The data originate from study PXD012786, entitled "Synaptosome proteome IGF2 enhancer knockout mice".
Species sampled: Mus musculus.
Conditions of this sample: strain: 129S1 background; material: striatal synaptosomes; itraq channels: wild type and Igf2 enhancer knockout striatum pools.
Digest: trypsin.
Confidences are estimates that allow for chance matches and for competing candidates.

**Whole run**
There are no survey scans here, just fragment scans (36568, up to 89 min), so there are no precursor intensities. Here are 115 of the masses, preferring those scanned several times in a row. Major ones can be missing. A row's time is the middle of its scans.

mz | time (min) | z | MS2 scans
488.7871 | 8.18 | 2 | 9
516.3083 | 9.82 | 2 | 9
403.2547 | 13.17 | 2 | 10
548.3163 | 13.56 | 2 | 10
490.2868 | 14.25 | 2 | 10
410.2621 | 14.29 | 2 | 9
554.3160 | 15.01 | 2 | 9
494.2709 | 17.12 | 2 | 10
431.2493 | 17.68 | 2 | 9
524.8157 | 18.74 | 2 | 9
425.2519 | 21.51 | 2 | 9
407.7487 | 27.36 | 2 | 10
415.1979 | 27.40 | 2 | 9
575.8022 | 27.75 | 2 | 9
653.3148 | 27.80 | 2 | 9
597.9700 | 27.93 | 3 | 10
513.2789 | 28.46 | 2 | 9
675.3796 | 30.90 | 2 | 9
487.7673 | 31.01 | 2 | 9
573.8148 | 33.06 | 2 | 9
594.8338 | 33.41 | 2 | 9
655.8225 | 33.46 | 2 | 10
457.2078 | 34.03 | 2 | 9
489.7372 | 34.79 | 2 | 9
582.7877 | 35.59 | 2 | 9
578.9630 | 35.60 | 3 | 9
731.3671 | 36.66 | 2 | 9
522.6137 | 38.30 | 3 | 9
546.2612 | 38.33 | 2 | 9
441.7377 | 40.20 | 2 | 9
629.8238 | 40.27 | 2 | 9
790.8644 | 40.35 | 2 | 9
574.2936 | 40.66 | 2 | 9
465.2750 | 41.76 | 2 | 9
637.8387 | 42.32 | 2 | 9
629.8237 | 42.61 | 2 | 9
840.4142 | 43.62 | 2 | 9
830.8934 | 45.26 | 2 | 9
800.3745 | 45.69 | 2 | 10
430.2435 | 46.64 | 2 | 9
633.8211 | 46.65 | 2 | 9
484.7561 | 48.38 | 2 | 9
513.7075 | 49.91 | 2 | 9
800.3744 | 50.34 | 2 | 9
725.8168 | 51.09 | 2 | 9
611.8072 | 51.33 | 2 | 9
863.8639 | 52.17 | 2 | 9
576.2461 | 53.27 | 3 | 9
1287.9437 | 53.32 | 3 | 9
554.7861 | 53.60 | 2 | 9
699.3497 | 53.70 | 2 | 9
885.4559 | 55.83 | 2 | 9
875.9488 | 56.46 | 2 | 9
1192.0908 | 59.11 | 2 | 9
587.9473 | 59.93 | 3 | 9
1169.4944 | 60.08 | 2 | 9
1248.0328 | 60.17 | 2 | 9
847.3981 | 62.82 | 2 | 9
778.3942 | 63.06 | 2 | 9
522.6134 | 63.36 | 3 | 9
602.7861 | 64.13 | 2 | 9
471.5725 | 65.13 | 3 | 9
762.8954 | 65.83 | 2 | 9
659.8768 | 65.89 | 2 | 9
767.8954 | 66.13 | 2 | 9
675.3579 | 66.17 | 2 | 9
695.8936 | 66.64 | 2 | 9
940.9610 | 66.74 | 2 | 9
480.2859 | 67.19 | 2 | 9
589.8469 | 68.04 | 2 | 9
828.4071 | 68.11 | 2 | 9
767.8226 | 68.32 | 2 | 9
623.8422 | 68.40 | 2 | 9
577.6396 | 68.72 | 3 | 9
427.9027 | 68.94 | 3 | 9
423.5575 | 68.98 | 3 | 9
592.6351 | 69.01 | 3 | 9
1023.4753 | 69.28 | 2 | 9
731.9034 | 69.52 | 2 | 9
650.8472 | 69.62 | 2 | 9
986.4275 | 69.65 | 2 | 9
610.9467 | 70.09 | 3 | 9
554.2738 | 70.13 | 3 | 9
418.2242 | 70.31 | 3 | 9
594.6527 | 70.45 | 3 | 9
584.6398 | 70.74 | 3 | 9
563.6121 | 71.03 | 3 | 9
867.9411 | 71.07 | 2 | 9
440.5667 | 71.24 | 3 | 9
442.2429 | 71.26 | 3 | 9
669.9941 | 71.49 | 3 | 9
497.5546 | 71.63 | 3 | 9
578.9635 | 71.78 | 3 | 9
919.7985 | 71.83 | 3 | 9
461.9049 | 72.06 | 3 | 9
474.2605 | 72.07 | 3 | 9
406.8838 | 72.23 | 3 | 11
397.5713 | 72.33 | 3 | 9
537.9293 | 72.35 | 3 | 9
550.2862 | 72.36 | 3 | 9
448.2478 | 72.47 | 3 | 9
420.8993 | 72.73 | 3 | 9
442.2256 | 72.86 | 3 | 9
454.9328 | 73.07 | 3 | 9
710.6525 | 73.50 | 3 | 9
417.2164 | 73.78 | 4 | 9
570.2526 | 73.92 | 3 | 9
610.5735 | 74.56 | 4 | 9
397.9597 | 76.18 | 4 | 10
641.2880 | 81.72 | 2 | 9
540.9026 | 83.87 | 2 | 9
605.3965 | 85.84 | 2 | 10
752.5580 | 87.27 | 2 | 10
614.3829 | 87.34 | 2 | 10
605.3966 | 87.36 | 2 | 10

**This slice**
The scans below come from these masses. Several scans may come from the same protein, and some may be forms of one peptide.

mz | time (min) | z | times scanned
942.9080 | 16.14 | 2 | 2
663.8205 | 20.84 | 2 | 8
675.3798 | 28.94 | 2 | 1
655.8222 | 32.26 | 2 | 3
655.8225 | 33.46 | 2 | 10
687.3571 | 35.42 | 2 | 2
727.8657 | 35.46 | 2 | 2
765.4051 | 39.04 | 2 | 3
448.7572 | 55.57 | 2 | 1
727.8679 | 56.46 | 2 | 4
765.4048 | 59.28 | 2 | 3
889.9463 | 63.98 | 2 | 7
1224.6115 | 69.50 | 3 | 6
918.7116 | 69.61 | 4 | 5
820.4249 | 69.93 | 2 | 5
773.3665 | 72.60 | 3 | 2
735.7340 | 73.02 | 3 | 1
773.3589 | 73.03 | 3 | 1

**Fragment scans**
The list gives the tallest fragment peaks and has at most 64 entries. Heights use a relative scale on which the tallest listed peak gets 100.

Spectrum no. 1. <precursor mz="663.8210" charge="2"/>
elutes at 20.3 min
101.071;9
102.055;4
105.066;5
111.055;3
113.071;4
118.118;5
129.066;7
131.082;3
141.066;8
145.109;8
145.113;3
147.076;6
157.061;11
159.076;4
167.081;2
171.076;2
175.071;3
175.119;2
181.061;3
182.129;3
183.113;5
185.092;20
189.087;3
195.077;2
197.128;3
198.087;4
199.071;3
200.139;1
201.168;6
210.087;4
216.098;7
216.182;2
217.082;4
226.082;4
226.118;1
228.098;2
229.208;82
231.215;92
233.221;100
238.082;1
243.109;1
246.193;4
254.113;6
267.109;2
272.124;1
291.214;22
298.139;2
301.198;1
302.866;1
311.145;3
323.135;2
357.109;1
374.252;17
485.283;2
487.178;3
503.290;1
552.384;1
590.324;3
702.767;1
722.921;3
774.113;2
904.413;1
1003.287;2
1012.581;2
Fragment ions:
y1	291.214
b2	185.092
b3	272.124
y2-64	374.252
y4-64	590.324
b2-18	167.081
b3-18	254.113
immonium Q	101.071
immonium E	102.055
tag ion	145.109
Peptide call: [+42.0106]-AASSSQVSEM[+15.9949]K[+144.1021], 90%
Protein: Proline-rich transmembrane protein 2 (Prrt2, E9PUL5)

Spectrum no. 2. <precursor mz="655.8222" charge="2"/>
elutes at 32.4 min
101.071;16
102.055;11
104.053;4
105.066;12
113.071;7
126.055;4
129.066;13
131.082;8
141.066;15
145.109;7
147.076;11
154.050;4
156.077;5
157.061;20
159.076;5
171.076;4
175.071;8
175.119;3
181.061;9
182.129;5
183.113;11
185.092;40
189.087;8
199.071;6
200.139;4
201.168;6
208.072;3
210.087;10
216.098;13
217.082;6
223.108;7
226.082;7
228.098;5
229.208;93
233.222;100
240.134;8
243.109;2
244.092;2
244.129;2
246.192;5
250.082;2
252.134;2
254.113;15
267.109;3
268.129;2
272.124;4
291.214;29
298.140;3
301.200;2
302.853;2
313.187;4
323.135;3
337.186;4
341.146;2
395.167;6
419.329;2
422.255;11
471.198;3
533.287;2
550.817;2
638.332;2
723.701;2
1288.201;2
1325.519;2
Relative to scan 1, the neutral mass is about 16.00 Da lighter. The peaks in common include that scan's b2, b3 and y1.
Fragment ions:
y1	291.214
y2	422.255
y4	638.332
b2	185.092
b3	272.124
y3-18	533.287
b3-18	254.113
b4-18	341.146
a3	244.129
immonium Q	101.071
immonium E	102.055
immonium M	104.053
tag ion	145.109
Peptide call: [+42.0106]-AASSSQVSEMK[+144.1021], 99%
Protein: Proline-rich transmembrane protein 2 (Prrt2, E9PUL5)

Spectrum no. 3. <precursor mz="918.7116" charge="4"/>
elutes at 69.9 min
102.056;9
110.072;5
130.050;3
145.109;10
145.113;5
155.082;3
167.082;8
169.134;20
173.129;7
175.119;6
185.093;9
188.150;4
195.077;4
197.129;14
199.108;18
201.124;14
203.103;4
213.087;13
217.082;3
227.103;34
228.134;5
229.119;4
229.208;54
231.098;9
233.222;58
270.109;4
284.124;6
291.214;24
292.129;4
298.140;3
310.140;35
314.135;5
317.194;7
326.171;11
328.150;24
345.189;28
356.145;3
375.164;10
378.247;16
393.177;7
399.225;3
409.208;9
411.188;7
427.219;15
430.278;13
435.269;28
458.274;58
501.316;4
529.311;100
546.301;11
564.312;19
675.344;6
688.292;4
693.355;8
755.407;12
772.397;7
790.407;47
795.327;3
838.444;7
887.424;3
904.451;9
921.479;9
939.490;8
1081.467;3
Fragment ions:
y1	291.214
y2	378.247
y3	435.269
y4	564.312
y5	693.355
y6	790.407
y7	904.451
b2	345.189
b3	458.274
b4	529.311
b6	755.407
y4-18	546.301
y5-18	675.344
y6-18	772.397
y7-17	887.424
b7-18	838.444
b8-18	939.490
a1	188.150
a2	317.194
a3	430.278
a4	501.316
int. PV-28	169.134
int. TV-28	173.129
int. TT-18	185.093
int. PV	197.129
int. TP	199.108
int. TV	201.124
int. TT	203.103
int. ET-18	213.087
int. TD	217.082
int. PE	227.103
int. VQ	228.134
int. VE	229.119
int. ET	231.098
int. APE	298.140
int. PET-18	310.140
int. PVE	326.171
int. PET	328.150
int. PEE	356.145
int. ETPV	427.219
immonium E	102.056
tag ion	145.109
Peptide call: [+144.1021]-AELAPETTETPVETPETVQATDLSLNPEEGSK[+144.1021], 90%
Protein: Proline-rich transmembrane protein 2 (Prrt2, E9PUL5)

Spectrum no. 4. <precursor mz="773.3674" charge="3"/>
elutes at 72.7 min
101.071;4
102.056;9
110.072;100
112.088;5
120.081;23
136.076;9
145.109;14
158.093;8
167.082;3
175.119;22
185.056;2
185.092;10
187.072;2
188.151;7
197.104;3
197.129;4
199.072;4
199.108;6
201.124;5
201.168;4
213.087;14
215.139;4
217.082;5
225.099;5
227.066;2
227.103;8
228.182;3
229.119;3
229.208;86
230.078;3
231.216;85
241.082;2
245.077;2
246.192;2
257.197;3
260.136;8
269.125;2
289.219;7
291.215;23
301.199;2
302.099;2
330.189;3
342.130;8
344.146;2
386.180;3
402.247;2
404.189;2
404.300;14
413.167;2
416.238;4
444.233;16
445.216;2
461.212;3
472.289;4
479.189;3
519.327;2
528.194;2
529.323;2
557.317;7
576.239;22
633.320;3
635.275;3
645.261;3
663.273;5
Fragment ions:
y1	291.215
y2	404.300
y3	519.327
b1	260.136
b3	404.189
b4	461.212
b5	576.239
b6	663.273
b3-18	386.180
b6-18	645.261
a6	635.275
int. DAD	302.099
int. PED	342.130
int. DID	344.146
int. PEDA	413.167
int. PEDAD	528.194
immonium E	102.056
immonium H	110.072
immonium F	120.081
tag ion	145.109
Peptide call: [+144.1021]-DGSGDSHPDFPEDADIDLK[+144.1021], 70%; anything else, 30%
Protein: Peptidyl-prolyl cis-trans isomerase D (Ppid, Q9CR16), if the peptide is right

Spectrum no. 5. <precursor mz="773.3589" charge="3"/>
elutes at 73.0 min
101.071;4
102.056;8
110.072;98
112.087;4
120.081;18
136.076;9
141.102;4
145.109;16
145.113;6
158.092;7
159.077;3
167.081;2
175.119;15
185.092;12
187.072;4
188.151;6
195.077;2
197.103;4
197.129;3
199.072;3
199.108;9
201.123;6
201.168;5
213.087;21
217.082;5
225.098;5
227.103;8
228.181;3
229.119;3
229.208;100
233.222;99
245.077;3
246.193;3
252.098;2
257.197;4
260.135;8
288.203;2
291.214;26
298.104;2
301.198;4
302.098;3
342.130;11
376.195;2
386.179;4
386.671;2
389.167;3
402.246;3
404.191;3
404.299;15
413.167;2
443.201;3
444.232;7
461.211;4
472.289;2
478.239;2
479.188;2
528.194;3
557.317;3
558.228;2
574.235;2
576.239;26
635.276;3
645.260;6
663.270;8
Fragment ions:
y1	291.214
y2	404.299
b1	260.135
b3	404.191
b4	461.211
b5	576.239
b6	663.270
b3-18	386.179
b4-18	443.201
b5-18	558.228
b6-18	645.260
a3	376.195
a6	635.276
int. DAD	302.098
int. PED	342.130
int. PEDA	413.167
int. PEDAD	528.194
immonium E	102.056
immonium H	110.072
immonium F	120.081
tag ion	145.109
Peptide call: [+144.1021]-DGSGDSHPDFPEDADIDLK[+144.1021], 90%
Protein: Peptidyl-prolyl cis-trans isomerase D (Ppid, Q9CR16)

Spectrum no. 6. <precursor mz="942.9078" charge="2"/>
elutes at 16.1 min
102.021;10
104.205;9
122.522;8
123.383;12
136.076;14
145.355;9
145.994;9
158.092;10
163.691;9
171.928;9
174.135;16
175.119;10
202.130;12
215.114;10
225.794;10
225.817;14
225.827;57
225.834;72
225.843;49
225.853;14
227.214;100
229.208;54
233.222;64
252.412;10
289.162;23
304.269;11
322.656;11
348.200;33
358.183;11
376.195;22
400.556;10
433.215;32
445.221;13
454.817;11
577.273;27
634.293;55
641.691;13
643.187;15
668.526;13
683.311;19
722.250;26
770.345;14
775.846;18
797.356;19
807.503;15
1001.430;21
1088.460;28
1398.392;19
Fragment ions:
y1	175.119
y5	433.215
y7	683.311
y8	770.345
y11	1001.430
y12	1088.460
b1	202.130
b2	289.162
b3	376.195
b6	577.273
b7	634.293
b8	797.356
y1-17	158.092
y2-17	215.114
b3-18	358.183
b4-18	445.221
a1	174.135
a3	348.200
immonium Y	136.076
Peptide call: [+144.1021]-GSSSGGGYSSGSSSYGSGGR, 98%
Protein: Keratin, type II cytoskeletal 2 epidermal (KRT2, P35908, Homo sapiens) (or a close relative), a common contaminant

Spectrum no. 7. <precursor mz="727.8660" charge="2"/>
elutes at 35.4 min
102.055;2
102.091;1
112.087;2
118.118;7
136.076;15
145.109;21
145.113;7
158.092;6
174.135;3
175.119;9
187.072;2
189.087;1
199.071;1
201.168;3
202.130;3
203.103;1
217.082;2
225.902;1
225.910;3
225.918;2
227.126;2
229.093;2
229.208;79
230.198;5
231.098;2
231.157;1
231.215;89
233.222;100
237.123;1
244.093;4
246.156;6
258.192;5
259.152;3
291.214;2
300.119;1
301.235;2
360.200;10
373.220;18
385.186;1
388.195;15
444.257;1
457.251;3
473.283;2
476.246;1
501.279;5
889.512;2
Fragment ions:
y1	175.119
y2	246.156
y4	476.246
b1	202.130
b2	259.152
b3	388.195
b4	501.279
y1-17	158.092
a1	174.135
a2	231.157
a3	360.200
a4	473.283
immonium E	102.055
immonium R-17	112.087
immonium Y	136.076
tag ion	145.109
Peptide call: [+144.1021]-GGELVYTDTEAR, 99%
Protein: Plectin (Plec, Q9QXS1)

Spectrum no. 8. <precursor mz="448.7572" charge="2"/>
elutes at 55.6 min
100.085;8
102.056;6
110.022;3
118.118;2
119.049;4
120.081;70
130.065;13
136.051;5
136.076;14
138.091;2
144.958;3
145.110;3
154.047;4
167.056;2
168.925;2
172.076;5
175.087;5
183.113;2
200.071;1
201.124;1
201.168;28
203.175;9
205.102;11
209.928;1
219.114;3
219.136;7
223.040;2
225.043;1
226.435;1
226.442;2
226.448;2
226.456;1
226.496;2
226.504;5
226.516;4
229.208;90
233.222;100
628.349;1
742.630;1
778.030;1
Fragment ions: -
Peptide call: no reliable match

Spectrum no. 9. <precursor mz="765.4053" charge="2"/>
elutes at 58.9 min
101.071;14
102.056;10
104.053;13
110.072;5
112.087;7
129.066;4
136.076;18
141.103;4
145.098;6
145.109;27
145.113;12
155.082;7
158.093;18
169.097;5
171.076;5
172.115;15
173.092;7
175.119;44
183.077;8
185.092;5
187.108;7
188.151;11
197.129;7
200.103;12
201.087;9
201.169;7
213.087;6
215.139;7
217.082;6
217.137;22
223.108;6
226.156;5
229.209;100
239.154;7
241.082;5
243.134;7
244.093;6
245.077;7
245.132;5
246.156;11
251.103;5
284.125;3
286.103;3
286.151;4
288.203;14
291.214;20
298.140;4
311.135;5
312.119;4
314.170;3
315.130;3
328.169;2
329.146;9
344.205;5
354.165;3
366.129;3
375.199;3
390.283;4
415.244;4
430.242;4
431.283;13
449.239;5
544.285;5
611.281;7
Fragment ions:
y1	175.119
b2	344.205
b3	415.244
b4	544.285
y1-17	158.093
y2-17	286.151
a1	188.151
immonium Q	101.071
immonium E	102.056
immonium R-17	112.087
tag ion	145.109
Peptide call: [+144.1021]-AQAELEAQELQR, 90%
Protein: Plectin (Plec, Q9QXS1)

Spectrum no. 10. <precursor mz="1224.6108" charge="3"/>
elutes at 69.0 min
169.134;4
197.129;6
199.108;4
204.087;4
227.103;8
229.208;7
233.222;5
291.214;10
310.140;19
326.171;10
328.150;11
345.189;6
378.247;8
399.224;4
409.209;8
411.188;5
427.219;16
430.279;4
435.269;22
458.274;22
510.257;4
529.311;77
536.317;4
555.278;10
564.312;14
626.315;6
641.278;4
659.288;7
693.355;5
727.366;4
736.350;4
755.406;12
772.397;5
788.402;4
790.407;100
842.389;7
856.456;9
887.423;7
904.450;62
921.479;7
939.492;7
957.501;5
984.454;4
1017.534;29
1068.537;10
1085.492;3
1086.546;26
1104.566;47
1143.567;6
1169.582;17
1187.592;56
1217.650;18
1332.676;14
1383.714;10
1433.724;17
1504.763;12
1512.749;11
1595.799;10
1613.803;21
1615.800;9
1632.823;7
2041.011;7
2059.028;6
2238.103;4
Same neutral mass as scan 3, in a different charge state. The peaks in common include that scan's b6, y1, y2, y3, y4, y5, y6 and y7.
Fragment ions:
y1	291.214
y2	378.247
y3	435.269
y4	564.312
y5	693.355
y6	790.407
y7	904.450
y8	1017.534
y9	1104.566
y10	1217.650
y11	1332.676
y12	1433.724
y13	1504.763
y14	1632.823
y18	2059.028
b2	345.189
b3	458.274
b4	529.311
b6	755.406
b7	856.456
b8	957.501
b9	1086.546
b10	1187.592
b12	1383.714
b13	1512.749
b14	1613.803
y6-18	772.397
y7-17	887.423
y14-17	1615.800
y18-18	2041.011
b8-18	939.492
b9-18	1068.537
b10-18	1169.582
b14-18	1595.799
a3	430.279
int. PV-28	169.134
int. PV	197.129
int. TP	199.108
int. PE	227.103
int. PET-18	310.140
int. PVE	326.171
int. PET	328.150
int. ETPV	427.219
int. PETVQ	555.278
int. PETVQA	626.315
int. PETTET	659.288
Peptide call: [+144.1021]-AELAPETTETPVETPETVQATDLSLNPEEGSK[+144.1021], 99%
Protein: Proline-rich transmembrane protein 2 (Prrt2, E9PUL5)

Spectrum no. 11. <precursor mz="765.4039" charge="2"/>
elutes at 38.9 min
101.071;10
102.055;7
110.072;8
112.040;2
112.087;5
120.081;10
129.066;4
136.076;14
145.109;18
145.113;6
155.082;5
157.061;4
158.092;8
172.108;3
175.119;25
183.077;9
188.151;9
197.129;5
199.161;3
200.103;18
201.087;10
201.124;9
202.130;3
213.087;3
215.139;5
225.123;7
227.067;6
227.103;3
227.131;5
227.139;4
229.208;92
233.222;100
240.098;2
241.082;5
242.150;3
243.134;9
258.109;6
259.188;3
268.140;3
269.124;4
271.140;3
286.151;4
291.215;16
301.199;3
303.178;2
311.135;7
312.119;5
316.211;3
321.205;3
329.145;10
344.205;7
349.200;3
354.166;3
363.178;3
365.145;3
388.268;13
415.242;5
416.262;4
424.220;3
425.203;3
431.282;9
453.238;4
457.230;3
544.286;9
The same precursor as scan 9, but 20 min earlier. The peaks in common include that scan's b2, b3, b4 and y1.
Fragment ions:
y1	175.119
y2	303.178
y3	416.262
b2	344.205
b3	415.242
b4	544.286
y1-17	158.092
y2-17	286.151
a1	188.151
a2	316.211
immonium Q	101.071
immonium E	102.055
immonium R-17	112.087
tag ion	145.109
Peptide call: [+144.1021]-AQAELEAQELQR, 90%
Protein: Plectin (Plec, Q9QXS1)

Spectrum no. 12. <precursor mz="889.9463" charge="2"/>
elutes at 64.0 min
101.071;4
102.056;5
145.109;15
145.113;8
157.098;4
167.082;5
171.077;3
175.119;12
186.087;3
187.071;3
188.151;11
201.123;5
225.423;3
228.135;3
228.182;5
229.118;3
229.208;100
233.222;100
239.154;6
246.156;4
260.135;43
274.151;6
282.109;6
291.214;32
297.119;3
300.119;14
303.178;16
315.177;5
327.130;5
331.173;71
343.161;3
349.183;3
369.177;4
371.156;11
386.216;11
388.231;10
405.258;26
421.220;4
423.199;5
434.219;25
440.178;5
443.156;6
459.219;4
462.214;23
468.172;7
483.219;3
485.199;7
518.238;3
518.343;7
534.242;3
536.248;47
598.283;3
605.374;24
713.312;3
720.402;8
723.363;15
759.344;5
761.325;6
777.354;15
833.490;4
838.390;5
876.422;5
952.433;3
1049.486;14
Fragment ions:
y1	291.214
y2	405.258
y3	518.343
y4	605.374
y5	720.402
y6	833.490
b1	260.135
b2	331.173
b3	462.214
b6	761.325
y2-17	388.231
a2	303.178
a3	434.219
int. PSD-18	282.109
int. PSD	300.119
int. NLN[+0.9840]	343.161
int. PSDA	371.156
int. PSDAN	485.199
int. PSDANL	598.283
tag ion	145.109
Peptide call: [+144.1021]-DAMPSDANLN[+0.9840]SINK[+144.1021], 99%
Protein: Protein phosphatase 3 catalytic subunit alpha (Ppp3ca, P63328)

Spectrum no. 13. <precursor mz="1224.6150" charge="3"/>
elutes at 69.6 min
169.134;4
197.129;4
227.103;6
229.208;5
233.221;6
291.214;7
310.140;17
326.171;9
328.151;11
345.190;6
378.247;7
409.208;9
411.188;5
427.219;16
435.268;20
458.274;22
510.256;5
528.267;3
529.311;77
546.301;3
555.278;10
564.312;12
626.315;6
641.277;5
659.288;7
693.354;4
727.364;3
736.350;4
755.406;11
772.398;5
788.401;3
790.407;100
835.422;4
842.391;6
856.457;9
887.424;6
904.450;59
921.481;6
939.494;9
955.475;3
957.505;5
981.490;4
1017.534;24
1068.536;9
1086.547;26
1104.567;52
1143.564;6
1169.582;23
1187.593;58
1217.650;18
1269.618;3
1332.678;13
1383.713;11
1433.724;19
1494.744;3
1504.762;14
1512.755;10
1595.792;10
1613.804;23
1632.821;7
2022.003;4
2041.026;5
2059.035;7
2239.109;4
Same neutral mass as scan 3, in a different charge state and at about the same time. The peaks in common include that scan's b6, y1, y2, y3, y4, y5, y6 and y7.
Fragment ions:
y1	291.214
y2	378.247
y3	435.268
y4	564.312
y5	693.354
y6	790.407
y7	904.450
y8	1017.534
y9	1104.567
y10	1217.650
y11	1332.678
y12	1433.724
y13	1504.762
y14	1632.821
y17^2+	981.490
y18	2059.035
b2	345.190
b3	458.274
b4	529.311
b6	755.406
b7	856.457
b8	957.505
b9	1086.547
b10	1187.593
b12	1383.713
b13	1512.755
b14	1613.804
b20	2239.109
y4-18	546.301
y6-18	772.398
y7-17	887.424
y18-18	2041.026
b8-18	939.494
b9-18	1068.536
b10-18	1169.582
b13-18	1494.744
b14-18	1595.792
b18-18	2022.003
int. PV-28	169.134
int. PV	197.129
int. PE	227.103
int. PET-18	310.140
int. PVE	326.171
int. PET	328.151
int. ETPV	427.219
int. PETVQ	555.278
int. PETVQA	626.315
int. PETTET	659.288
Peptide call: [+144.1021]-AELAPETTETPVETPETVQATDLSLNPEEGSK[+144.1021], 99%
Protein: Proline-rich transmembrane protein 2 (Prrt2, E9PUL5)

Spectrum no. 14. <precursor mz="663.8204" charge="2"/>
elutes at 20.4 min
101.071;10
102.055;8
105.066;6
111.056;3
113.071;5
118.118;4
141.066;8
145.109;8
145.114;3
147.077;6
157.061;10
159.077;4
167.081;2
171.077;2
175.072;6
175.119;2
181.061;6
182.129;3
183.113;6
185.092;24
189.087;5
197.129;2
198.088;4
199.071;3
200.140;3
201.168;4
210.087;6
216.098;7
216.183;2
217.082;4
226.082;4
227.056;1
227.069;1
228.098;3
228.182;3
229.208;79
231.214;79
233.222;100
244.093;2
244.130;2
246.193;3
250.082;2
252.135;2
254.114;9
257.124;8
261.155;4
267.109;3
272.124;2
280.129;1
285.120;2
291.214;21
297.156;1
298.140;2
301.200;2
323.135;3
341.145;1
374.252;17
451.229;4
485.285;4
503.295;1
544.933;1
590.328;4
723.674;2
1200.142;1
The same precursor as scan 1 and at about the same time. The peaks in common include that scan's b2, b3 and y1.
Fragment ions:
y1	291.214
b2	185.092
b3	272.124
y2-64	374.252
y3-64	503.295
y4-64	590.328
b2-18	167.081
b3-18	254.114
b4-18	341.145
a3	244.130
immonium Q	101.071
immonium E	102.055
tag ion	145.109
Peptide call: [+42.0106]-AASSSQVSEM[+15.9949]K[+144.1021], 90%
Protein: Proline-rich transmembrane protein 2 (Prrt2, E9PUL5)

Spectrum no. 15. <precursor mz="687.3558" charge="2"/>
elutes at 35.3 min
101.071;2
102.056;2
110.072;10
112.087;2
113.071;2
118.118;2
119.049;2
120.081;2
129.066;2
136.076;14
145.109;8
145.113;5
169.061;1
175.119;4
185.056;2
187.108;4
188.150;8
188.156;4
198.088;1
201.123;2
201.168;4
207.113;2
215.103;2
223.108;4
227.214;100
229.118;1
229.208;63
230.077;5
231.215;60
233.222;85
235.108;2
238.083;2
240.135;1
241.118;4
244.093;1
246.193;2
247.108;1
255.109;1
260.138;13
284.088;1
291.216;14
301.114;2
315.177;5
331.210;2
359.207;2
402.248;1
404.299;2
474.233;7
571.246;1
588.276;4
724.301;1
Fragment ions:
y1	291.216
y2	404.299
b1	260.138
b2	359.207
b3	474.233
b4	588.276
b4-17	571.246
a2	331.210
immonium Y	136.076
tag ion	145.109
Peptide call: [+144.1021]-DVDNAYM[+15.9949]IK[+144.1021] isolated at M+1, 75%; anything else, 25%
Protein: Keratin, type II cytoskeletal 2 epidermal (KRT2, P35908, Homo sapiens) (or a close relative), a common contaminant, if the peptide is right

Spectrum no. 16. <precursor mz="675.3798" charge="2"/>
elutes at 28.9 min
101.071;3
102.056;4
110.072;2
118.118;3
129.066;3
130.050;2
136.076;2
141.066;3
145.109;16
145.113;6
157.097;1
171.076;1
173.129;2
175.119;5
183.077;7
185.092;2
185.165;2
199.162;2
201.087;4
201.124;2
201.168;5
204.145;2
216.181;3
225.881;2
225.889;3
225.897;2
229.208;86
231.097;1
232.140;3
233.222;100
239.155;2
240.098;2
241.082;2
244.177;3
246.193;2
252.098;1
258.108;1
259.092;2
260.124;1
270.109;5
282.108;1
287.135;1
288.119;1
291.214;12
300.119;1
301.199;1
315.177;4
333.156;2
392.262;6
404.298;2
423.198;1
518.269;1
Fragment ions:
y1	291.214
y2	404.298
b1	232.140
b4	518.269
b2-18	315.177
a1	204.145
immonium Q	101.071
immonium E	102.056
tag ion	145.109
Peptide call: [+144.1021]-STQGAEEVLK[+144.1021], 90%
Protein: Plectin (Plec, Q9QXS1)

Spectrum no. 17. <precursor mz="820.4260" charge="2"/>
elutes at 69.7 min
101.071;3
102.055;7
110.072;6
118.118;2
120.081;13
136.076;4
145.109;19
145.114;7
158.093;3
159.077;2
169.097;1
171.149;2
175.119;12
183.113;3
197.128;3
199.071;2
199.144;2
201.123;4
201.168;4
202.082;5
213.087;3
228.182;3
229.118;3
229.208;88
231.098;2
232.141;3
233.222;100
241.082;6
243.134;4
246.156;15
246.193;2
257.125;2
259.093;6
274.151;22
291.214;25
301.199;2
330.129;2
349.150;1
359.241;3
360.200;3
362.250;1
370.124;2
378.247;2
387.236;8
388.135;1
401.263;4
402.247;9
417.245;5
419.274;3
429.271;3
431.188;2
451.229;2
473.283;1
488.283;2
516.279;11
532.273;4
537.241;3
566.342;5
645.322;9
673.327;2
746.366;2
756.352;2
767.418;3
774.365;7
Fragment ions:
y1	291.214
y2	419.274
y3	566.342
y5	767.418
b1	274.151
b2	387.236
b3	516.279
b4	645.322
b5	774.365
y2-18	401.263
y2-17	402.247
b5-18	756.352
a1	246.156
a2	359.241
a3	488.283
a5	746.366
int. SNF	349.150
int. EEE-18	370.124
int. EEE	388.135
immonium Q	101.071
immonium E	102.055
immonium F	120.081
tag ion	145.109
Peptide call: [+144.1021]-ELEEEVSNFQK[+144.1021], 99%
Protein: Septin-11 (Septin11, Q8C1B7)

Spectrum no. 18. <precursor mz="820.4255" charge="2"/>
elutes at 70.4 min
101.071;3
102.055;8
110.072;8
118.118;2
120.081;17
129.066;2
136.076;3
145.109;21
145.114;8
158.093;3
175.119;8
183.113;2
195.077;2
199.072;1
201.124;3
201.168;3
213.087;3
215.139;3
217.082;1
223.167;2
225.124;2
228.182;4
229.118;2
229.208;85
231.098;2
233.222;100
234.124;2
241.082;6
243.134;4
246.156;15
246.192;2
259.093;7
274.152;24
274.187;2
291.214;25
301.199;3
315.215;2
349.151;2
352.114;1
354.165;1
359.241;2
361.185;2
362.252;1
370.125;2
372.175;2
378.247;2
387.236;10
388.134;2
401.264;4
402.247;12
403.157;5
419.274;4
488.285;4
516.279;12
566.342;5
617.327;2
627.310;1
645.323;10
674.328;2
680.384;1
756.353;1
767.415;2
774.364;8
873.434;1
Same precursor as scan 17. Shared peaks include that scan's b2, b3, b4, b5, y1, y2, y3 and y5.
Fragment ions:
y1	291.214
y2	419.274
y3	566.342
y4	680.384
y5	767.415
y9^2+	627.310
b1	274.152
b2	387.236
b3	516.279
b4	645.323
b5	774.364
b6	873.434
y1-17	274.187
y2-18	401.264
y2-17	402.247
b5-18	756.353
a1	246.156
a2	359.241
a3	488.285
a4	617.327
int. SNF	349.151
int. LEE-18	354.165
int. EEE-18	370.125
int. LEE	372.175
int. EEE	388.134
immonium Q	101.071
immonium E	102.055
immonium F	120.081
tag ion	145.109
Peptide call: [+144.1021]-ELEEEVSNFQK[+144.1021], 99%
Protein: Septin-11 (Septin11, Q8C1B7)

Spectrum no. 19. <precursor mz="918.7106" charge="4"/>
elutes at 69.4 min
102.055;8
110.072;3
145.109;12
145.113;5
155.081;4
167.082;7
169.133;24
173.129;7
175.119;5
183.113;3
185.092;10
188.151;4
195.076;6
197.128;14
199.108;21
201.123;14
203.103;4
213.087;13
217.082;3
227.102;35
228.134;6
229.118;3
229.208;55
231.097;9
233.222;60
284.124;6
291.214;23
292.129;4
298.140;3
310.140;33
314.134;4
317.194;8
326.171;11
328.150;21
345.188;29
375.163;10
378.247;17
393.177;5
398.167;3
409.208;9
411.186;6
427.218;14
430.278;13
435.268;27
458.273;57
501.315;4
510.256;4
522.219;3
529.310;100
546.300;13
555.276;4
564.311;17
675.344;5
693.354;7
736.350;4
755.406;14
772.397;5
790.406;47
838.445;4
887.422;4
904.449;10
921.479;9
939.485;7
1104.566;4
The same neutral mass as scan 10, at another charge and at about the same time. Recurring here: that scan's y1, y2, y3, y4, y5, y6, y7 and y9.
Fragment ions:
y1	291.214
y2	378.247
y3	435.268
y4	564.311
y5	693.354
y6	790.406
y7	904.449
y9	1104.566
b2	345.188
b3	458.273
b4	529.310
b6	755.406
y4-18	546.300
y5-18	675.344
y6-18	772.397
y7-17	887.422
b7-18	838.445
b8-18	939.485
a1	188.151
a2	317.194
a3	430.278
a4	501.315
int. PV-28	169.133
int. TV-28	173.129
int. TV-18	183.113
int. TT-18	185.092
int. PV	197.128
int. TP	199.108
int. TV	201.123
int. TT	203.103
int. ET-18	213.087
int. TD	217.082
int. PE	227.102
int. VQ	228.134
int. VE	229.118
int. ET	231.097
int. APE	298.140
int. PET-18	310.140
int. PVE	326.171
int. PET	328.150
int. ETPV	427.218
int. PETVQ	555.276
immonium E	102.055
tag ion	145.109
Peptide call: [+144.1021]-AELAPETTETPVETPETVQATDLSLNPEEGSK[+144.1021], 90%
Protein: Proline-rich transmembrane protein 2 (Prrt2, E9PUL5)

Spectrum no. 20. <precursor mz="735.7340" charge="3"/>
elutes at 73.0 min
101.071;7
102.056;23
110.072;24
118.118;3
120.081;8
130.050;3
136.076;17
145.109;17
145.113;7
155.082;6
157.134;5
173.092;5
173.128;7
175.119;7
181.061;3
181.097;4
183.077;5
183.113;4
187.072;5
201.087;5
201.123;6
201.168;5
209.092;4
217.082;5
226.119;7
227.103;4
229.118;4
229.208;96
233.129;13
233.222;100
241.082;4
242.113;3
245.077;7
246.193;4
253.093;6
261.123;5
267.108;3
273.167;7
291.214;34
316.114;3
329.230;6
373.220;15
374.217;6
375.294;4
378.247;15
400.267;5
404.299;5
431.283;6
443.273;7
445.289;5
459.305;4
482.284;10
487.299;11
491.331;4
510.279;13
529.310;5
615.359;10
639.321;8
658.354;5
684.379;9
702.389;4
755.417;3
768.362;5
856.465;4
Fragment ions:
y1	291.214
y2	404.299
b1	273.167
b2	374.217
b3	487.299
b4	615.359
b5	702.389
b5-18	684.379
b6-18	755.417
b7-18	856.465
a3	459.305
immonium Q	101.071
immonium E	102.056
tag ion	145.109
Peptide call: [+144.1021]-QTLQSATVEAIEADEAIK[+144.1021], 90%
Protein: Protein phosphatase 3 catalytic subunit alpha (Ppp3ca, P63328)
Another precursor seems to contribute: [+144.1021]-LDHEEEPQLSEPYLSK[+144.1021] (3+, m/z 734.71): b2 373.220, y2 378.247, y3 491.331, b3 510.279, b4 639.321, b5 768.362

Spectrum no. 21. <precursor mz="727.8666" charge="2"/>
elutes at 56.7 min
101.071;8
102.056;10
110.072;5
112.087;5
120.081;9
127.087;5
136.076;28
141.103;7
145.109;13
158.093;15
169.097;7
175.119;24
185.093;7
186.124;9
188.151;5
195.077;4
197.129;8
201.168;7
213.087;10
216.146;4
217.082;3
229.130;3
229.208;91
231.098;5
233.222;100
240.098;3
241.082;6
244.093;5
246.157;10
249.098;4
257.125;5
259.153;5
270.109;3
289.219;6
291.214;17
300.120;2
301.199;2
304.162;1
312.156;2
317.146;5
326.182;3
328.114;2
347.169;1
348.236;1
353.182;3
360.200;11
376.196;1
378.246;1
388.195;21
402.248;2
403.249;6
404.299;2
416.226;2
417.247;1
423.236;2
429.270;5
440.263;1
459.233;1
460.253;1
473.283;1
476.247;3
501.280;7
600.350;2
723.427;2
Same precursor as scan 7, but 21 min later. Shared peaks include that scan's b2, b3, b4, y1, y2 and y4.
Fragment ions:
y1	175.119
y2	246.157
y4	476.247
b2	259.153
b3	388.195
b4	501.280
b5	600.350
y1-17	158.093
y2-17	229.130
a3	360.200
a4	473.283
immonium E	102.056
immonium R-17	112.087
immonium Y	136.076
tag ion	145.109
Peptide call: [+144.1021]-GGELVYTDTEAR, 99%
Protein: Plectin (Plec, Q9QXS1)

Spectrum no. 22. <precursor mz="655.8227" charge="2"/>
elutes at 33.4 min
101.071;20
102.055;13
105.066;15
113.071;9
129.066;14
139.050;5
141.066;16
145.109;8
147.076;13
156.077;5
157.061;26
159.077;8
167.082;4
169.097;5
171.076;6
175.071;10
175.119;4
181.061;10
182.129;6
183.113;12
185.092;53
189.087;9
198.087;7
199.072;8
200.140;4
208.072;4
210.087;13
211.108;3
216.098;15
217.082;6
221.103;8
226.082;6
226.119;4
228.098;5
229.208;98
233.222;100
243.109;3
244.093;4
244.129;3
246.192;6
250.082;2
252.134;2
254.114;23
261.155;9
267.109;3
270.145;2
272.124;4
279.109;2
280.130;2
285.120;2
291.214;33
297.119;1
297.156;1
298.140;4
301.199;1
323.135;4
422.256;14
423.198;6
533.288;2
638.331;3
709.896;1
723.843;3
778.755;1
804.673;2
The same precursor as scan 2. Shared peaks include that scan's b2, b3, y1, y2 and y4.
Fragment ions:
y1	291.214
y2	422.256
y4	638.331
b2	185.092
b3	272.124
y3-18	533.288
b2-18	167.082
b3-18	254.114
a3	244.129
immonium Q	101.071
immonium E	102.055
tag ion	145.109
Peptide call: [+42.0106]-AASSSQVSEMK[+144.1021], 99%
Protein: Proline-rich transmembrane protein 2 (Prrt2, E9PUL5)

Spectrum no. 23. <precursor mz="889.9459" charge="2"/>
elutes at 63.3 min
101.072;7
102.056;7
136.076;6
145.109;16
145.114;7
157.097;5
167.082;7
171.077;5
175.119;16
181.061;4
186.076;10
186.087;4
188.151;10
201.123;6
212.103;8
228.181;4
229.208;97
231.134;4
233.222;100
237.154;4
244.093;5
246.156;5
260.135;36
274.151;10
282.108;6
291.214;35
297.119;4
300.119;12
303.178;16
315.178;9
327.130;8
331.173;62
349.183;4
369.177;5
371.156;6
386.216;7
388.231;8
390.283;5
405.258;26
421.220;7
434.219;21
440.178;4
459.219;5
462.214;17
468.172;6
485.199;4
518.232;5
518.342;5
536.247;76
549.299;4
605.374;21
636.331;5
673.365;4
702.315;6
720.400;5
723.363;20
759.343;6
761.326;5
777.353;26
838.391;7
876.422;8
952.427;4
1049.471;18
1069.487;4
The same precursor as scan 12. The peaks in common include scan 12's b2, b3, b6, y1, y2, y3, y4 and y5.
Fragment ions:
y1	291.214
y2	405.258
y3	518.342
y4	605.374
y5	720.400
b1	260.135
b2	331.173
b3	462.214
b6	761.326
y2-17	388.231
a2	303.178
a3	434.219
int. PSD-18	282.108
int. PSD	300.119
int. PSDA	371.156
int. PSDAN	485.199
tag ion	145.109
Peptide call: [+144.1021]-DAMPSDANLN[+0.9840]SINK[+144.1021], 98%
Protein: Protein phosphatase 3 catalytic subunit alpha (Ppp3ca, P63328)

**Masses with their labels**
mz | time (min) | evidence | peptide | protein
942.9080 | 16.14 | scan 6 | [+144.1021]-GSSSGGGYSSGSSSYGSGGR | KRT2 of Homo sapiens (or a close relative), a contaminant
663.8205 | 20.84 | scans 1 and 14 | [+42.0106]-AASSSQVSEM[+15.9949]K[+144.1021] | Prrt2
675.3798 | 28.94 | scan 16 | [+144.1021]-STQGAEEVLK[+144.1021] | Plec
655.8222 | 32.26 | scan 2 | [+42.0106]-AASSSQVSEMK[+144.1021] | Prrt2
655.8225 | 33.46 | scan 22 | [+42.0106]-AASSSQVSEMK[+144.1021] | Prrt2
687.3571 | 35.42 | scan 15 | [+144.1021]-DVDNAYM[+15.9949]IK[+144.1021] isolated at M+1 (uncertain) | KRT2 of Homo sapiens (or a close relative), a contaminant, if the peptide is right
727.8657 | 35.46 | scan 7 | [+144.1021]-GGELVYTDTEAR | Plec
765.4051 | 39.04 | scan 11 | [+144.1021]-AQAELEAQELQR | Plec
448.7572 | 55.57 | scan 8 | unknown | -
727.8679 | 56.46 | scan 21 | [+144.1021]-GGELVYTDTEAR | Plec
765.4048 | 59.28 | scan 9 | [+144.1021]-AQAELEAQELQR | Plec
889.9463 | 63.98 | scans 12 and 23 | [+144.1021]-DAMPSDANLN[+0.9840]SINK[+144.1021] | Ppp3ca
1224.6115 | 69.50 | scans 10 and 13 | [+144.1021]-AELAPETTETPVETPETVQATDLSLNPEEGSK[+144.1021] | Prrt2
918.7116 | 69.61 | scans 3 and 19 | [+144.1021]-AELAPETTETPVETPETVQATDLSLNPEEGSK[+144.1021] | Prrt2
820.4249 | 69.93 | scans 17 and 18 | [+144.1021]-ELEEEVSNFQK[+144.1021] | Septin11
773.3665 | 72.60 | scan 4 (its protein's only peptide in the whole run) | [+144.1021]-DGSGDSHPDFPEDADIDLK[+144.1021] (uncertain) | Ppid, if the peptide is right (rests on one peptide)
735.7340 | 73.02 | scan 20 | [+144.1021]-QTLQSATVEAIEADEAIK[+144.1021] | Ppp3ca
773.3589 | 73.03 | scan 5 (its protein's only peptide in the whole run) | [+144.1021]-DGSGDSHPDFPEDADIDLK[+144.1021] | Ppid (rests on one peptide)

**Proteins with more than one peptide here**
- Scans 1, 2, 3, 10, 13, 14, 19 and 22: 2 peptides of Proline-rich transmembrane protein 2 (Prrt2, E9PUL5). These scans cover residues 2-12 and 65-96 of its 346 residues.
- Scans 7, 9, 11, 16 and 21: 3 peptides of Plectin (Plec, Q9QXS1). These scans cover residues 1242-1251, 1529-1540 and 3035-3046 of its 4691 residues.
- Scans 12, 20 and 23: 2 peptides of Protein phosphatase 3 catalytic subunit alpha (Ppp3ca, P63328). These scans cover residues 442-459 and 488-501 of its 521 residues.